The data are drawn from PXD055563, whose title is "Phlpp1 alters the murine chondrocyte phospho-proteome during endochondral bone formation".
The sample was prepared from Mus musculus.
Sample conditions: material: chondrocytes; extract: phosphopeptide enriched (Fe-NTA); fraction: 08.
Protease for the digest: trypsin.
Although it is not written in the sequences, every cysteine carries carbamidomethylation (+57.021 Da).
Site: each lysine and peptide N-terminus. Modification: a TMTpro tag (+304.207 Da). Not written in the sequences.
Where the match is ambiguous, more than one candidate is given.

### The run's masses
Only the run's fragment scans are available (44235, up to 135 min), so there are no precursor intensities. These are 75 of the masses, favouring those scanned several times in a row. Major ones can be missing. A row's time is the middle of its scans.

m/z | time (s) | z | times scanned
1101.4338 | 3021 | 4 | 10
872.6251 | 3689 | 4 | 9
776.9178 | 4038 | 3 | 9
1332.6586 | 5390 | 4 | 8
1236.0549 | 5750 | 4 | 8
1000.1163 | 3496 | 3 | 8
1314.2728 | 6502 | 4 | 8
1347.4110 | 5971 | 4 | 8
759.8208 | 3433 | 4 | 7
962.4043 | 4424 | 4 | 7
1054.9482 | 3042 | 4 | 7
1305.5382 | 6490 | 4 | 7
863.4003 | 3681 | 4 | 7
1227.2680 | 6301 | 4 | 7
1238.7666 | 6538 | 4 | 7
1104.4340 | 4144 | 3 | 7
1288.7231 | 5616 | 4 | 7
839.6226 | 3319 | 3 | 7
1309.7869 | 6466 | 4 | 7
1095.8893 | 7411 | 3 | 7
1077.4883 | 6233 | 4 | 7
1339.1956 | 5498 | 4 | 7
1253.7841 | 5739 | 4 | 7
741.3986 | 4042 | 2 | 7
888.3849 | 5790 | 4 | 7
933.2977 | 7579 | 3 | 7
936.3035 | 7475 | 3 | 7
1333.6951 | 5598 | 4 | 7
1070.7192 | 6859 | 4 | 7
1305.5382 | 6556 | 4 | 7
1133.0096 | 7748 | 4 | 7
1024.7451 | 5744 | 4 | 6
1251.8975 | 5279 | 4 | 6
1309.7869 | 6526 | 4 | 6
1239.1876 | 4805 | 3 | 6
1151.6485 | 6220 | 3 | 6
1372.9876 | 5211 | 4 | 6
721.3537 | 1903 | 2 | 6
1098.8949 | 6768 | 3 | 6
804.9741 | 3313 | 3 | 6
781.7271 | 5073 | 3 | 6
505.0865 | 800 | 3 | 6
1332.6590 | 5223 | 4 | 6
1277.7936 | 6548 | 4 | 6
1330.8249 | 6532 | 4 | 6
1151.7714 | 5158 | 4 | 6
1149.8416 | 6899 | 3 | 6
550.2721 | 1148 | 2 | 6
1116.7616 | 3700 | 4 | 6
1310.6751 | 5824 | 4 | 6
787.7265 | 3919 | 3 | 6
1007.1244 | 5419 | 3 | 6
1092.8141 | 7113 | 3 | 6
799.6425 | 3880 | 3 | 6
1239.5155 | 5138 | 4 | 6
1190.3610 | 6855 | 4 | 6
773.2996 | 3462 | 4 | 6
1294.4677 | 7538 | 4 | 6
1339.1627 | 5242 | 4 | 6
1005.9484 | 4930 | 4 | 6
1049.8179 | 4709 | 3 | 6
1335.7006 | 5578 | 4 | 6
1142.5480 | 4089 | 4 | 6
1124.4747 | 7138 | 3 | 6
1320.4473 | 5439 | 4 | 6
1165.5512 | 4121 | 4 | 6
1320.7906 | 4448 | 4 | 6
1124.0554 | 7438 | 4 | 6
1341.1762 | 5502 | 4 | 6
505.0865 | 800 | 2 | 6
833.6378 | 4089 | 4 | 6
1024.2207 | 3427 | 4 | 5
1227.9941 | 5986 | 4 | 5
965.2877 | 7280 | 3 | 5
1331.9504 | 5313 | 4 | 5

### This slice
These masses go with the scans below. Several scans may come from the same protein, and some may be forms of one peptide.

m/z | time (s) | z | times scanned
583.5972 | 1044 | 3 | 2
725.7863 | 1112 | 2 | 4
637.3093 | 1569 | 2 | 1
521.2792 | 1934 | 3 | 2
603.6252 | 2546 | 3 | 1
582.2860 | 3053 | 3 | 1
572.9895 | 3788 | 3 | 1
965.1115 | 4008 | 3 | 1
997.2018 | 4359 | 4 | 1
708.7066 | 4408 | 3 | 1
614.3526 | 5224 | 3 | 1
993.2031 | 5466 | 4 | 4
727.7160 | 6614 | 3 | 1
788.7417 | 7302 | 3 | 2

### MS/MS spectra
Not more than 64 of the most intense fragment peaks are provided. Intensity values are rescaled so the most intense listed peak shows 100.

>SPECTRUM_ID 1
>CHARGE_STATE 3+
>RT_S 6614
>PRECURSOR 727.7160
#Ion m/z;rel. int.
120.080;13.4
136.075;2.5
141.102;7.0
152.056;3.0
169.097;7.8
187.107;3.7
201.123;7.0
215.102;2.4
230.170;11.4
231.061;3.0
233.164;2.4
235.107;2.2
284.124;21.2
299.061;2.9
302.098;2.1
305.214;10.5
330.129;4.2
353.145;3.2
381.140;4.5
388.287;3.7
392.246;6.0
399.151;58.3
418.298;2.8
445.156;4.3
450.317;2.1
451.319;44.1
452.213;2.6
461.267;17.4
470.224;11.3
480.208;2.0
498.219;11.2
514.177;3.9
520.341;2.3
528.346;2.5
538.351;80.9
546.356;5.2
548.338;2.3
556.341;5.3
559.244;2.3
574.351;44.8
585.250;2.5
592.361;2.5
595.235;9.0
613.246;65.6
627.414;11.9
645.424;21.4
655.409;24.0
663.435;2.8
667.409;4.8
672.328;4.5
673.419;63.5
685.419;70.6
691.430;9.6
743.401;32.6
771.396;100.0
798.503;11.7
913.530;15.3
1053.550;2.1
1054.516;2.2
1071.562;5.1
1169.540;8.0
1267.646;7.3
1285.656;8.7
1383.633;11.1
Proposed peptide: SS[Phospho]LVPADDVDIFSK [98%]
Peak identities:
771.396  b4+
538.351  y2+
685.419  y3+
613.246  internal PADDVD
673.419  b4-H3PO4+
399.151  internal PADD
574.351  b3-H3PO4+
451.319  y1+
743.401  a4+
284.124  internal PAD
461.267  b2-H3PO4+
913.530  y5+
120.080  Imm-F
798.503  y4+
498.219  internal PADDV
1383.633  b10+
305.214  intact tag
1285.656  b10-H3PO4+
1169.540  b8+
169.097  internal PA
141.102  internal PA-CO
392.246  b1+
1071.562  b8-H3PO4+
667.409  y3-H2O+
672.328  b3+
445.156  internal DDVD
330.129  internal DDV
187.107  internal DV-CO
231.061  internal DD
215.102  internal DV
559.244  b2+
520.341  y2-H2O+
235.107  internal FS
1054.516  b7+
302.098  internal ADD

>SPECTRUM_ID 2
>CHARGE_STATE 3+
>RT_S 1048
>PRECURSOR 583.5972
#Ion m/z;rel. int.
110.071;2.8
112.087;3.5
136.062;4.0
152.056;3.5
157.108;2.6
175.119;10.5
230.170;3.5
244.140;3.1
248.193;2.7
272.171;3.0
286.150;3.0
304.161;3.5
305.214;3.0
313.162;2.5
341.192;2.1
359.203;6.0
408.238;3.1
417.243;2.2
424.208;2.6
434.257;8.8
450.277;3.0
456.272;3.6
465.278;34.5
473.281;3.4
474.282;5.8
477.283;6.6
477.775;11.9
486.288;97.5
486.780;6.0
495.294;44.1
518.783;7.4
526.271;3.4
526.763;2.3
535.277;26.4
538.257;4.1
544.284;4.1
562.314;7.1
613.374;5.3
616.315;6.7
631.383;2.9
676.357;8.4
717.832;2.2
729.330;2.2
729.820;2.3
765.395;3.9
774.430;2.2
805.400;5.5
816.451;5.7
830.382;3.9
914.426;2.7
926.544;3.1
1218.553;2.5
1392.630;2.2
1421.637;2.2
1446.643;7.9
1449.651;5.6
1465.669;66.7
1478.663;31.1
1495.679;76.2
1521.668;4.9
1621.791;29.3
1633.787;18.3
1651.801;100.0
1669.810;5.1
Proposed peptide: EQNETEERSS[Phospho]R [40%] / EQNETEERS[Phospho]SR [20%] / something else [40%]
These differ only in where the modification sits.
Peak identities, assuming the first:
175.119  y1+
434.257  b1+
676.357  b3+
562.314  b2+
616.315  y5-H3PO4+
805.400  b4+
112.087  Imm-R-NH3
244.140  y2-H3PO4+
305.214  intact tag
157.108  y1-H2O+

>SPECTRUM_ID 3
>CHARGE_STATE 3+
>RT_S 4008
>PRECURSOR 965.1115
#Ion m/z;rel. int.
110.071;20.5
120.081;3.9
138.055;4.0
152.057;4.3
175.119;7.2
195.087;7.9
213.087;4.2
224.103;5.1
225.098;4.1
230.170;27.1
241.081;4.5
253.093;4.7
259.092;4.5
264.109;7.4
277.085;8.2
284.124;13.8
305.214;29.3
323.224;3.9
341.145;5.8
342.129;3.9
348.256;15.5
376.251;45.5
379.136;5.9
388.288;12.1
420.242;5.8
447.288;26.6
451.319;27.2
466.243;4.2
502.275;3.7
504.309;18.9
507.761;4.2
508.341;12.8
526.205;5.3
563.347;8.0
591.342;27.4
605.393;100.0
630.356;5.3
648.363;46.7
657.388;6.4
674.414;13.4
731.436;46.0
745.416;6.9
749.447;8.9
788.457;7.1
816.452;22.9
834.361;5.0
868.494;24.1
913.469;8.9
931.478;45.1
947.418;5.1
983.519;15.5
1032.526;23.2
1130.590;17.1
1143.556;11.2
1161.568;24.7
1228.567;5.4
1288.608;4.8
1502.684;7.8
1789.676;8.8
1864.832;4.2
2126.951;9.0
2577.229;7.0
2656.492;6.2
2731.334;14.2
Proposed peptide: AAGSGPADTEM[Oxidation]EEVFDHGS[Phospho]PGK [99%]
Peak identities:
605.393  y3+
648.363  b5+
731.436  y5-H3PO4+
376.251  b1+
931.478  b8+
305.214  intact tag
591.342  b4+
451.319  y1+
447.288  b2+
1161.568  b10+
868.494  y6-H3PO4+
1032.526  b9+
816.452  b7+
110.071  Imm-H
504.309  b3+
1130.590  y8-H3PO4+
983.519  y7-H3PO4+
348.256  a1+
284.124  internal PAD
674.414  y4-H3PO4+
508.341  y2+
1143.556  b10-H2O+
913.469  b8-H2O+
277.085  internal EM[Oxidation]
563.347  a4+
195.087  internal HG
1502.684  b13-CH4SO+
788.457  a7+
745.416  b6+
341.145  internal GPAD
1228.567  y8+
630.356  b5-H2O+
253.093  internal DH
241.081  internal EE-H2O
259.092  internal EE
225.098  internal DH-CO
120.081  Imm-F

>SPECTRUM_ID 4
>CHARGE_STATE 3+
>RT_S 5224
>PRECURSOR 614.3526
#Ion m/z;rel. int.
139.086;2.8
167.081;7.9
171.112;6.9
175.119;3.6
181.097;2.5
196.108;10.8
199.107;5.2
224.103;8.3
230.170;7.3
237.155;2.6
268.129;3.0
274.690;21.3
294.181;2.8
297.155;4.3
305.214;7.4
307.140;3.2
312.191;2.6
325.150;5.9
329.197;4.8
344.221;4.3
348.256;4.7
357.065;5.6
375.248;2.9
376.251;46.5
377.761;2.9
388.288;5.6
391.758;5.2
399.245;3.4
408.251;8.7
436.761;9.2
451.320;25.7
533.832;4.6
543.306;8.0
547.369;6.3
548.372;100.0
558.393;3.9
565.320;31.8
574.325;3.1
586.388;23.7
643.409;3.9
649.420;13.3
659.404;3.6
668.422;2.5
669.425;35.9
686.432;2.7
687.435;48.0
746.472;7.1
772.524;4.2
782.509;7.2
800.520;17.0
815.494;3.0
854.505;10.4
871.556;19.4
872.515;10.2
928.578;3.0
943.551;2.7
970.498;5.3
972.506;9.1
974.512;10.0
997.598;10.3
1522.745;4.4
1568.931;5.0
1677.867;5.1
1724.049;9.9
Proposed peptide: APLTLAGS[Phospho]PTPK [99%]
Peak identities:
548.372  y2+
687.435  b4+
376.251  b1+
669.425  b4-H2O+
451.320  y1+
586.388  b3+
274.690  y2++
871.556  b6+
800.520  b5+
649.420  y3+
997.598  b8-H3PO4+
872.515  y6-H3PO4+
436.761  y6-H3PO4++
408.251  y5-H3PO4++
305.214  intact tag
782.509  b5-H2O+
746.472  y4+
171.112  internal PT-CO
970.498  y6+
199.107  internal PT
348.256  a1+
772.524  a5+
558.393  a3+
815.494  y5-H3PO4+
928.578  b7+
294.181  internal PLT-H2O
943.551  y7-H3PO4+
312.191  internal PLT
181.097  internal PT-H2O

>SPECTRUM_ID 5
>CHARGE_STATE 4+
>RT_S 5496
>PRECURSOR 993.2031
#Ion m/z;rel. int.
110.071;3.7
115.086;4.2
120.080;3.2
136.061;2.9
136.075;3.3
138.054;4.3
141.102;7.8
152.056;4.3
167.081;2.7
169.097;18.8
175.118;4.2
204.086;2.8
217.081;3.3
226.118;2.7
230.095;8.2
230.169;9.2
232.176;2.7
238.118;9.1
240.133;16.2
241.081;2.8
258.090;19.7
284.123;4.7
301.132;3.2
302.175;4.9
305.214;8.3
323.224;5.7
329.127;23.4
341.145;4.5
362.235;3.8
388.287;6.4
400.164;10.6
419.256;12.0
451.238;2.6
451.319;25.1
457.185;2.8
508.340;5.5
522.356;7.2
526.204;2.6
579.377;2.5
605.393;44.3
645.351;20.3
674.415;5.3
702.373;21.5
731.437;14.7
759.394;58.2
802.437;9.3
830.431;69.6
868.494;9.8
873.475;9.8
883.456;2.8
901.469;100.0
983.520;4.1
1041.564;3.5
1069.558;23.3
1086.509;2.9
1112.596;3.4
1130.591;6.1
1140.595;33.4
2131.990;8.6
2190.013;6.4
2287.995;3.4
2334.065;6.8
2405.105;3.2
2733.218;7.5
Compared with scan 3, this peptide measures about 1076.47 Da heavier. Shared peaks include that scan's y1+, y2+ and y3+.
Proposed peptide: GGPEGGAAPAAPCAAGSGPADTEMEEVFDHGS[Phospho]PGK [99%]
Peak identities:
901.469  b8+
830.431  b7+
759.394  b6+
605.393  y3+
1140.595  b11+
451.319  y1+
329.127  internal APC
1069.558  b10+
702.373  b5+
645.351  b4+
258.090  internal PC
169.097  internal AP
240.133  internal AAP
731.437  y5-H3PO4+
419.256  b2+
400.164  internal FDH
868.494  y6-H3PO4+
873.475  a8+
802.437  a7+
2131.990  y17-H3PO4+
305.214  intact tag
230.095  internal PC-CO
141.102  internal AP-CO
1130.591  y8-H3PO4+
508.340  y2+
674.415  y4-H3PO4+
284.123  internal GPE
341.145  internal GPEG
983.520  y7-H3PO4+
362.235  b1+
110.071  Imm-H
1041.564  a10+
1112.596  a11+
217.081  internal DT
120.080  Imm-F
883.456  b8-H2O+
457.185  internal FDHG
226.118  internal GPA

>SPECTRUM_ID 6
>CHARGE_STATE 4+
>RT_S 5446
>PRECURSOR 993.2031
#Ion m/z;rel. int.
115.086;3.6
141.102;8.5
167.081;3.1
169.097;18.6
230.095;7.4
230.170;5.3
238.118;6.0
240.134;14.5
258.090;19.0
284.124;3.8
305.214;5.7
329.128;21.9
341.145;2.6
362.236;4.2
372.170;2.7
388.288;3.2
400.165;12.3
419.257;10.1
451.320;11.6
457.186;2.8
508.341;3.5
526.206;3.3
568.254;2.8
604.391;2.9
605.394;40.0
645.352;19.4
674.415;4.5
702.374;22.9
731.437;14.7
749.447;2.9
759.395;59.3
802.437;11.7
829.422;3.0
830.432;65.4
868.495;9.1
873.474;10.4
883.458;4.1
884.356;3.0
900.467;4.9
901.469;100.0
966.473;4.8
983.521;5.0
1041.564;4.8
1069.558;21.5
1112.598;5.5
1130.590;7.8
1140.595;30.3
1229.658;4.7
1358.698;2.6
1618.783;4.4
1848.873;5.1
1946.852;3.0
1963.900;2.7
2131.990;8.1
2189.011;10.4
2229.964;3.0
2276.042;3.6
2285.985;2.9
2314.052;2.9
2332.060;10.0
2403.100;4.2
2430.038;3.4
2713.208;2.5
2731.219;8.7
Same precursor as scan 5. Shared peaks include scan 5's b6+, b7+, b8+, b10+, b11+, y1+, y2+ and y3+.
Proposed peptide: GGPEGGAAPAAPCAAGSGPADTEMEEVFDHGS[Phospho]PGK [99%]
Peak identities:
901.469  b8+
830.432  b7+
759.395  b6+
605.394  y3+
1140.595  b11+
702.374  b5+
329.128  internal APC
1069.558  b10+
645.352  b4+
258.090  internal PC
169.097  internal AP
731.437  y5-H3PO4+
240.134  internal AAP
400.165  internal FDH
802.437  a7+
451.320  y1+
873.474  a8+
2189.011  y18-H3PO4+
419.257  b2+
868.495  y6-H3PO4+
141.102  internal AP-CO
2131.990  y17-H3PO4+
1130.590  y8-H3PO4+
230.095  internal PC-CO
305.214  intact tag
1112.598  a11+
1848.873  y14-H3PO4+
983.521  y7-H3PO4+
1041.564  a10+
966.473  y6+
1229.658  y9-H3PO4+
674.415  y4-H3PO4+
1618.783  y12-H3PO4+
362.236  b1+
883.458  b8-H2O+
284.124  internal GPE
2276.042  y19-H3PO4+
508.341  y2+
1946.852  y14+
829.422  y5+
2229.964  y17+
457.186  internal FDHG
568.254  internal PAAPCA
1963.900  y15-H3PO4+
341.145  internal GPEG
1358.698  y10-H3PO4+

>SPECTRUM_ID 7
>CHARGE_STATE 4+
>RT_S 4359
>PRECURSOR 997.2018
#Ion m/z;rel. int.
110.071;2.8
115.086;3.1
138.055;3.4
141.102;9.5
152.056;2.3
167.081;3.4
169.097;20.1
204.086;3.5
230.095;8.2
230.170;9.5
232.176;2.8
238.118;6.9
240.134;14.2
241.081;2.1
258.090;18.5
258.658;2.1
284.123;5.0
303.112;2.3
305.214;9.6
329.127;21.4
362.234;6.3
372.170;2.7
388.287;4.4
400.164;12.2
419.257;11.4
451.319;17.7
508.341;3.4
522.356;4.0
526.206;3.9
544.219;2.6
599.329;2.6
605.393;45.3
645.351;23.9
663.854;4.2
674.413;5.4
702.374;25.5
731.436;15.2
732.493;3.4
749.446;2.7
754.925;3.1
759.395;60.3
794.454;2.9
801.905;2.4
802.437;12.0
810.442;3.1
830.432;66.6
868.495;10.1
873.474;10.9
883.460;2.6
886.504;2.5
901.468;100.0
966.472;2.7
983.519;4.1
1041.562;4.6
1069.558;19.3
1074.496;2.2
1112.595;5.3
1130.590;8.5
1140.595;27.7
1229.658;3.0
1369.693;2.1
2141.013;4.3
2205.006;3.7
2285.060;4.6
Compared with scan 5, the neutral mass is about 15.99 Da heavier. The peaks in common include that scan's b6+, b7+, b8+, b10+, b11+, y1+, y2+ and y3+.
Proposed peptide: GGPEGGAAPAAPCAAGSGPADTEM[Oxidation]EEVFDHGS[Phospho]PGK [99%]
Peak identities:
901.468  b8+
830.432  b7+
759.395  b6+
605.393  y3+
1140.595  b11+
702.374  b5+
645.351  b4+
329.127  internal APC
169.097  internal AP
1069.558  b10+
258.090  internal PC
451.319  y1+
731.436  y5-H3PO4+
240.134  internal AAP
400.164  internal FDH
802.437  a7+
419.257  b2+
873.474  a8+
868.495  y6-H3PO4+
305.214  intact tag
141.102  internal AP-CO
1130.590  y8-H3PO4+
230.095  internal PC-CO
362.234  b1+
674.413  y4-H3PO4+
1112.595  a11+
284.123  internal GPE
1041.562  a10+
983.519  y7-H3PO4+
2205.006  y18-H3PO4+
508.341  y2+
1229.658  y9-H3PO4+
110.071  Imm-H
966.472  y6+
883.460  b8-H2O+
544.219  internal PCAAGS
303.112  internal CAA
1074.496  y17-H3PO4++

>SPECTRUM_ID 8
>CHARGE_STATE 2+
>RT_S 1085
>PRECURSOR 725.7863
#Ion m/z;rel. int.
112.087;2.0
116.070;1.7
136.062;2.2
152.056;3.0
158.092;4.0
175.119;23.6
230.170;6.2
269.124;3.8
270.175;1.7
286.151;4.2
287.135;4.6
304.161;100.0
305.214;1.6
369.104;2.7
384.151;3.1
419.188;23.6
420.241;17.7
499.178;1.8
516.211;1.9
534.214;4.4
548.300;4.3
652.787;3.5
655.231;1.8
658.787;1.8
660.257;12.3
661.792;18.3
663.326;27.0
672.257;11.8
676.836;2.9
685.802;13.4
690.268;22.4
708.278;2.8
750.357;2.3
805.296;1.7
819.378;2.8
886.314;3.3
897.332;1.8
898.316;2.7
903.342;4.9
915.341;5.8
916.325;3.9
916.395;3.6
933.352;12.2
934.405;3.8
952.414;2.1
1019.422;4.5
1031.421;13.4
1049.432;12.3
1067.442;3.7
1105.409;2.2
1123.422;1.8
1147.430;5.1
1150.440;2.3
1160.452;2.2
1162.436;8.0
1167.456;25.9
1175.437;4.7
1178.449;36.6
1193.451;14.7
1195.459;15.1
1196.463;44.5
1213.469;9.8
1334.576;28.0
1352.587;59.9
Proposed peptide: DQDSS[Phospho]DDER [95%]
Peak identities:
304.161  y2+
663.326  b3+
175.119  y1+
419.188  y3+
690.268  y6-H3PO4+
420.241  b1+
1049.432  b7-H3PO4+
933.352  y8-H3PO4+
287.135  y2-NH3+
534.214  y4+
548.300  b2+
286.151  y2-H2O+
158.092  y1-NH3+
934.405  b6-H3PO4+
819.378  b5-H3PO4+
750.357  b4+
112.087  Imm-R-NH3
805.296  y7-H3PO4+
305.214  intact tag

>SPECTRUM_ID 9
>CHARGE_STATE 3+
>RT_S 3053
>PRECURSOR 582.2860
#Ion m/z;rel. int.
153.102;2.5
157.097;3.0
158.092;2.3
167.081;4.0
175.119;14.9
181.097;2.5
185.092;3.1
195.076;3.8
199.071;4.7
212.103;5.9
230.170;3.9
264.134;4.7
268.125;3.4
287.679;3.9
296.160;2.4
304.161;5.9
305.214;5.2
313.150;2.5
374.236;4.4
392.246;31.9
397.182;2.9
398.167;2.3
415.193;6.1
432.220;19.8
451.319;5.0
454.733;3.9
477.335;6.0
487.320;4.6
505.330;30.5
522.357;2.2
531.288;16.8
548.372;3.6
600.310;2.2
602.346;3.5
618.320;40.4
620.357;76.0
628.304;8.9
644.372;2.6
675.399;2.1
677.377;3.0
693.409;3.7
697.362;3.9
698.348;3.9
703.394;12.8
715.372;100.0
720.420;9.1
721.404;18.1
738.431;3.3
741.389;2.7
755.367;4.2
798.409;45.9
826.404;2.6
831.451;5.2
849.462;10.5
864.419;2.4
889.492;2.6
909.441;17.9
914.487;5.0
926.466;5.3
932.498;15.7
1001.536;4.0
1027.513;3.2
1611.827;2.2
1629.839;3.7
Proposed peptide: SIDTQT[Phospho]PSVQER [99%]
Peak identities:
715.372  y6+
620.357  b3+
798.409  y7-H3PO4+
618.320  y5+
392.246  b1+
505.330  b2+
432.220  y3+
721.404  b4+
531.288  y4+
932.498  b6-H3PO4+
175.119  y1+
703.394  b4-H2O+
849.462  b5+
415.193  y3-NH3+
477.335  a2+
304.161  y2+
926.466  y8-H3PO4+
831.451  b5-H2O+
305.214  intact tag
487.320  b2-H2O+
167.081  internal PS-H2O
698.348  y6-NH3+
697.362  y6-H2O+
693.409  a4+
602.346  b3-H2O+
1027.513  y9-H3PO4+
185.092  internal PS
157.097  internal PS-CO
158.092  y1-NH3+
600.310  y5-H2O+

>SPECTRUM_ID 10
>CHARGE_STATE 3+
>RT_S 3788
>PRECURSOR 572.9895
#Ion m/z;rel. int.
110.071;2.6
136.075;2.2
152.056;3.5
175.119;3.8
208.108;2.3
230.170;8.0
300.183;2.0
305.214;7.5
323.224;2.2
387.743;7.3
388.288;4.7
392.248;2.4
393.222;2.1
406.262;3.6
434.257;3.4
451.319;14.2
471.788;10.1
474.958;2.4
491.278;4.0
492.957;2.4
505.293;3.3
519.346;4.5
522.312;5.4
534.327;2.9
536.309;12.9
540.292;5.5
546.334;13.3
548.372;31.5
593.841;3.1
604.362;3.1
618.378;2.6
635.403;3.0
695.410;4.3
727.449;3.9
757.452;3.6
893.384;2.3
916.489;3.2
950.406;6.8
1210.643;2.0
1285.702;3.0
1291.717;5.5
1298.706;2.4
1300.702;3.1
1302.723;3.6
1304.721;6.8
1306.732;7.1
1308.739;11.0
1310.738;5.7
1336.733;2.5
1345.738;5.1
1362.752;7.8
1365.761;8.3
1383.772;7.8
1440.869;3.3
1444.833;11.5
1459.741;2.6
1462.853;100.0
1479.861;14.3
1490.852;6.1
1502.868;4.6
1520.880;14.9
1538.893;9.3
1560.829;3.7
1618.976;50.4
Proposed peptide: EALRVS[Phospho]EPK [99%]
Peak identities:
548.372  y2+
451.319  y1+
536.309  b7-H3PO4++
471.788  b6-H3PO4++
305.214  intact tag
387.743  b4++
757.452  b4-NH3+
406.262  a1+
434.257  b1+
505.293  b2+
618.378  b3+

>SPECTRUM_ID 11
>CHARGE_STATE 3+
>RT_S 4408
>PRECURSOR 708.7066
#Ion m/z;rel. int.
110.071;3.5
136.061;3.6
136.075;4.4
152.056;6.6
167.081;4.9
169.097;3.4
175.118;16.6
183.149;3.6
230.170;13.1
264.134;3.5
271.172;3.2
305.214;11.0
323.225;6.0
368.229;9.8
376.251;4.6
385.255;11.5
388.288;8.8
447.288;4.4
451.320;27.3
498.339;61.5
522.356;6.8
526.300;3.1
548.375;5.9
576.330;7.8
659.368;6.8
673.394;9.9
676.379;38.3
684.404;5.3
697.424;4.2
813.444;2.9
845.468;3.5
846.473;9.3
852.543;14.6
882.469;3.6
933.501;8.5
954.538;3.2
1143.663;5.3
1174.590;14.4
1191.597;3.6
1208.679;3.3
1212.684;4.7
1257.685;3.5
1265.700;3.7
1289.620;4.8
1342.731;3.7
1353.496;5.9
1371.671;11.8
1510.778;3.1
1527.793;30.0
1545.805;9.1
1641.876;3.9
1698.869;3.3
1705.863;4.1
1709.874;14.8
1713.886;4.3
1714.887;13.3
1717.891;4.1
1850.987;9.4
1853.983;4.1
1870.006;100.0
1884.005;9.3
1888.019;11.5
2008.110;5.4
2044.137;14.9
Proposed peptide: KDYQS[Phospho]EADLPIR picked at isotope +1 [99%]
Peak identities:
498.339  y4+
1527.793  b8-H3PO4+
175.118  y1+
852.543  b2+
385.255  y3+
305.214  intact tag
368.229  y3-NH3+
684.404  y6+
1143.663  b4+
1212.684  b5-H3PO4+
136.075  Imm-Y
882.469  y8-H3PO4+
813.444  y7+

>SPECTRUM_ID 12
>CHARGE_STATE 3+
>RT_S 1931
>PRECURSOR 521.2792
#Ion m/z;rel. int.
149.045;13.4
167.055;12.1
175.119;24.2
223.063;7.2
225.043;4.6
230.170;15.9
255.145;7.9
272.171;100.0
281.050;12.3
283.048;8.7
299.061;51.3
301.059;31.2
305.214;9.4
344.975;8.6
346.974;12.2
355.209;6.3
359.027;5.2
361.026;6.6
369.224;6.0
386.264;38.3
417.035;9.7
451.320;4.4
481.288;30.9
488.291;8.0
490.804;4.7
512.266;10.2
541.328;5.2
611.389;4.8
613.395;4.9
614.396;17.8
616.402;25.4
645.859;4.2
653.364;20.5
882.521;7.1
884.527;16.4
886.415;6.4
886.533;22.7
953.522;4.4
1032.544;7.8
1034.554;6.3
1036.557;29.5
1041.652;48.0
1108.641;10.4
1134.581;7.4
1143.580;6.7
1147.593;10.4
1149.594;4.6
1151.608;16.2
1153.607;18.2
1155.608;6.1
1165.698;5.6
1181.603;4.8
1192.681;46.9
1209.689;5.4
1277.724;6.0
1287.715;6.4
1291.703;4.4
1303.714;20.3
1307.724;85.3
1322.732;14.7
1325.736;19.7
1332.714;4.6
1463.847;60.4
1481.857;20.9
Proposed peptide: KENET[Phospho]PR [75%] / something else [25%]
Peak identities:
272.171  y2+
1192.681  b5-H3PO4+
175.119  y1+
305.214  intact tag
255.145  y2-NH3+
355.209  y3-H3PO4+
490.804  b3++

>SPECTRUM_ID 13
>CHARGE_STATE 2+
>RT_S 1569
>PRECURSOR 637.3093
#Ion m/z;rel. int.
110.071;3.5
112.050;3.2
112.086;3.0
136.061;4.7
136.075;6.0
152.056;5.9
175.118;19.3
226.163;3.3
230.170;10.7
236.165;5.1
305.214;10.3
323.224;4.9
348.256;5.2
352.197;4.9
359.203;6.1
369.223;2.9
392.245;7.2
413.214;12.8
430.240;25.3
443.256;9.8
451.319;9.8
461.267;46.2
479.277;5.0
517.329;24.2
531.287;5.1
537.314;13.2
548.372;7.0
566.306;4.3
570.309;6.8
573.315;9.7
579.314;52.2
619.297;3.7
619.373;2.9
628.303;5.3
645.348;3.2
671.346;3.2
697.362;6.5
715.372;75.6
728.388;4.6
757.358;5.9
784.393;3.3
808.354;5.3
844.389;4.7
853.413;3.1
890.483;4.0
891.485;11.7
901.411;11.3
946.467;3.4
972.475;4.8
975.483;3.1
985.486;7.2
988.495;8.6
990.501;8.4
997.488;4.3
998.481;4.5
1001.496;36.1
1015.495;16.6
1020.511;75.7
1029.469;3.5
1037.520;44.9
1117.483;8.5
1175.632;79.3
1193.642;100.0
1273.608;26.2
Proposed peptide: SS[Phospho]PASTPSR [90%]
Peak identities:
715.372  y7+
461.267  b2-H3PO4+
1273.608  precursor+
175.118  y1+
305.214  intact tag
392.245  b1+
697.362  y7-H2O+
359.203  y3+
628.303  precursor-H2O++
784.393  y8-H3PO4+
112.086  Imm-R-NH3

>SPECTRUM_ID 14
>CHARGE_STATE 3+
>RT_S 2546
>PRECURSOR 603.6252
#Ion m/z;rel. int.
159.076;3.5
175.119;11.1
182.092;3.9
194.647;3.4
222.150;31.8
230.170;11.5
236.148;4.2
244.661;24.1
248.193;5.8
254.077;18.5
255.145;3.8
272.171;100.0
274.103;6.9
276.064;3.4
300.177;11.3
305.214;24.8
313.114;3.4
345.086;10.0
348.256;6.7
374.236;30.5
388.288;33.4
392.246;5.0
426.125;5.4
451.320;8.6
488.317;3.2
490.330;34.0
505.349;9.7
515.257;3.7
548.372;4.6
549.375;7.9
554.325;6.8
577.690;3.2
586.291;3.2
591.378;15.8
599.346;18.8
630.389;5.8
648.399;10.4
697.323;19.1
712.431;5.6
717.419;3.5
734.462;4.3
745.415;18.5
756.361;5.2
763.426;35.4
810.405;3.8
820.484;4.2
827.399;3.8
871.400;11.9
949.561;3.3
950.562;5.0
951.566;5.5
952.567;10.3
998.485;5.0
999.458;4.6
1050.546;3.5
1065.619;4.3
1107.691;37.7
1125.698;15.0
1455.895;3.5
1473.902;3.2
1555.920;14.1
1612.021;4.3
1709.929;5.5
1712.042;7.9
Proposed peptide: S[Phospho]PQLQGGNQGADPR [90%]
Peak identities:
272.171  y2+
305.214  intact tag
697.323  b3+
599.346  b3-H3PO4+
871.400  y9+
175.119  y1+
712.431  b4-H3PO4+
999.458  y10+
255.145  y2-NH3+
810.405  b4+
515.257  y5+

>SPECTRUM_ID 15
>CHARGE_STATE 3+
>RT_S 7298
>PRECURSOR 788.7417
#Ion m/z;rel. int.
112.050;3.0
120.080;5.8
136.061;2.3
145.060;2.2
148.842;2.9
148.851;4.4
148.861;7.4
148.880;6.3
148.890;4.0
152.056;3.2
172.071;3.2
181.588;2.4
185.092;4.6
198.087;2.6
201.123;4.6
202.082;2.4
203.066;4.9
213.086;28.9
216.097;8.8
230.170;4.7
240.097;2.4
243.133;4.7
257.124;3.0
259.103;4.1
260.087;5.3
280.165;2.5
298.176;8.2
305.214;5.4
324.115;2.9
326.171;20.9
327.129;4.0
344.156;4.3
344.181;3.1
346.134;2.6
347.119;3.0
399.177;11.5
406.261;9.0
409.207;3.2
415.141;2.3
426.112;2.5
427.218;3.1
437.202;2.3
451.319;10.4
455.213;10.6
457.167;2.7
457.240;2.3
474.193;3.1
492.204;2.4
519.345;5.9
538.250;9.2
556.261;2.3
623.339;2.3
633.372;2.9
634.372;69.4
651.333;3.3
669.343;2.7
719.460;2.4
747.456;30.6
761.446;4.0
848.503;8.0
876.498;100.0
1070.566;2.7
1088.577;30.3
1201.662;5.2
Proposed peptide: TIDIEPDIETLLSQQSGNS [90%]
Peak identities:
876.498  b5+
634.372  b3+
747.456  b4+
1088.577  b7+
213.086  internal PD
326.171  internal PDI
455.213  internal DIEP
406.261  b1+
216.097  internal SQ
848.503  a5+
519.345  b2+
305.214  intact tag
260.087  y3-NH3+
1201.662  b8+
203.066  y2-NH3+
243.133  internal IE
201.123  internal LS
185.092  internal PD-CO
344.156  internal SQQ
259.103  y3-H2O+
172.071  internal GN
344.181  internal IET
474.193  y5-H2O+
347.119  y4-NH3+
257.124  internal QQ
1070.566  b7-H2O+
669.343  internal PDIETL
198.087  internal SQ-H2O
346.134  y4-H2O+
719.460  a4+
202.082  y2-H2O+
492.204  y5+
457.240  internal LSQQ
556.261  internal PDIET
145.060  internal SG

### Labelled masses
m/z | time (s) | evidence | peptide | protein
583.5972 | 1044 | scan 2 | EQNETEERSS[Phospho]R (only a guess) | Znf638, if the peptide is right
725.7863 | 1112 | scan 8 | DQDSS[Phospho]DDER | Dcaf8
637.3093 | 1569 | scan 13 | SS[Phospho]PASTPSR | Mcm4
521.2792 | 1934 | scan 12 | KENET[Phospho]PR (uncertain) | Znf638, if the peptide is right
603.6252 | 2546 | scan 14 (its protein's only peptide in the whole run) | S[Phospho]PQLQGGNQGADPR | Hmga1 (rests on one peptide)
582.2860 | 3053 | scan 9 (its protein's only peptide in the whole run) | SIDTQT[Phospho]PSVQER | Glcci1 (rests on one peptide)
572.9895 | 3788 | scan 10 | EALRVS[Phospho]EPK | Smarca5 (or a close relative)
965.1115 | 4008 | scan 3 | AAGSGPADTEM[Oxidation]EEVFDHGS[Phospho]PGK | Smarca5
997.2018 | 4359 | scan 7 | GGPEGGAAPAAPCAAGSGPADTEM[Oxidation]EEVFDHGS[Phospho]PGK | Smarca5
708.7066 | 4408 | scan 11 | KDYQS[Phospho]EADLPIR picked at isotope +1 | Znf638
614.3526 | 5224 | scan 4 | APLTLAGS[Phospho]PTPK | Wiz
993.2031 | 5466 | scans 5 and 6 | GGPEGGAAPAAPCAAGSGPADTEMEEVFDHGS[Phospho]PGK | Smarca5
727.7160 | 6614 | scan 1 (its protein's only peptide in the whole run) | SS[Phospho]LVPADDVDIFSK | Aak1 (rests on one peptide)
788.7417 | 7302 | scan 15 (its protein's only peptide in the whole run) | TIDIEPDIETLLSQQSGNS | Gpx1 (rests on one peptide)

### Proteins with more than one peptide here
- Scans 3, 5, 6, 7 and 10: 3 peptides of SWI/SNF-related matrix-associated actin-dependent regulator of chromatin subfamily A member 5 (Smarca5, Q91ZW3). These scans cover residues 34-68 and 749-757 of its 1051 residues. 1 of the peptides could also come from a close relative.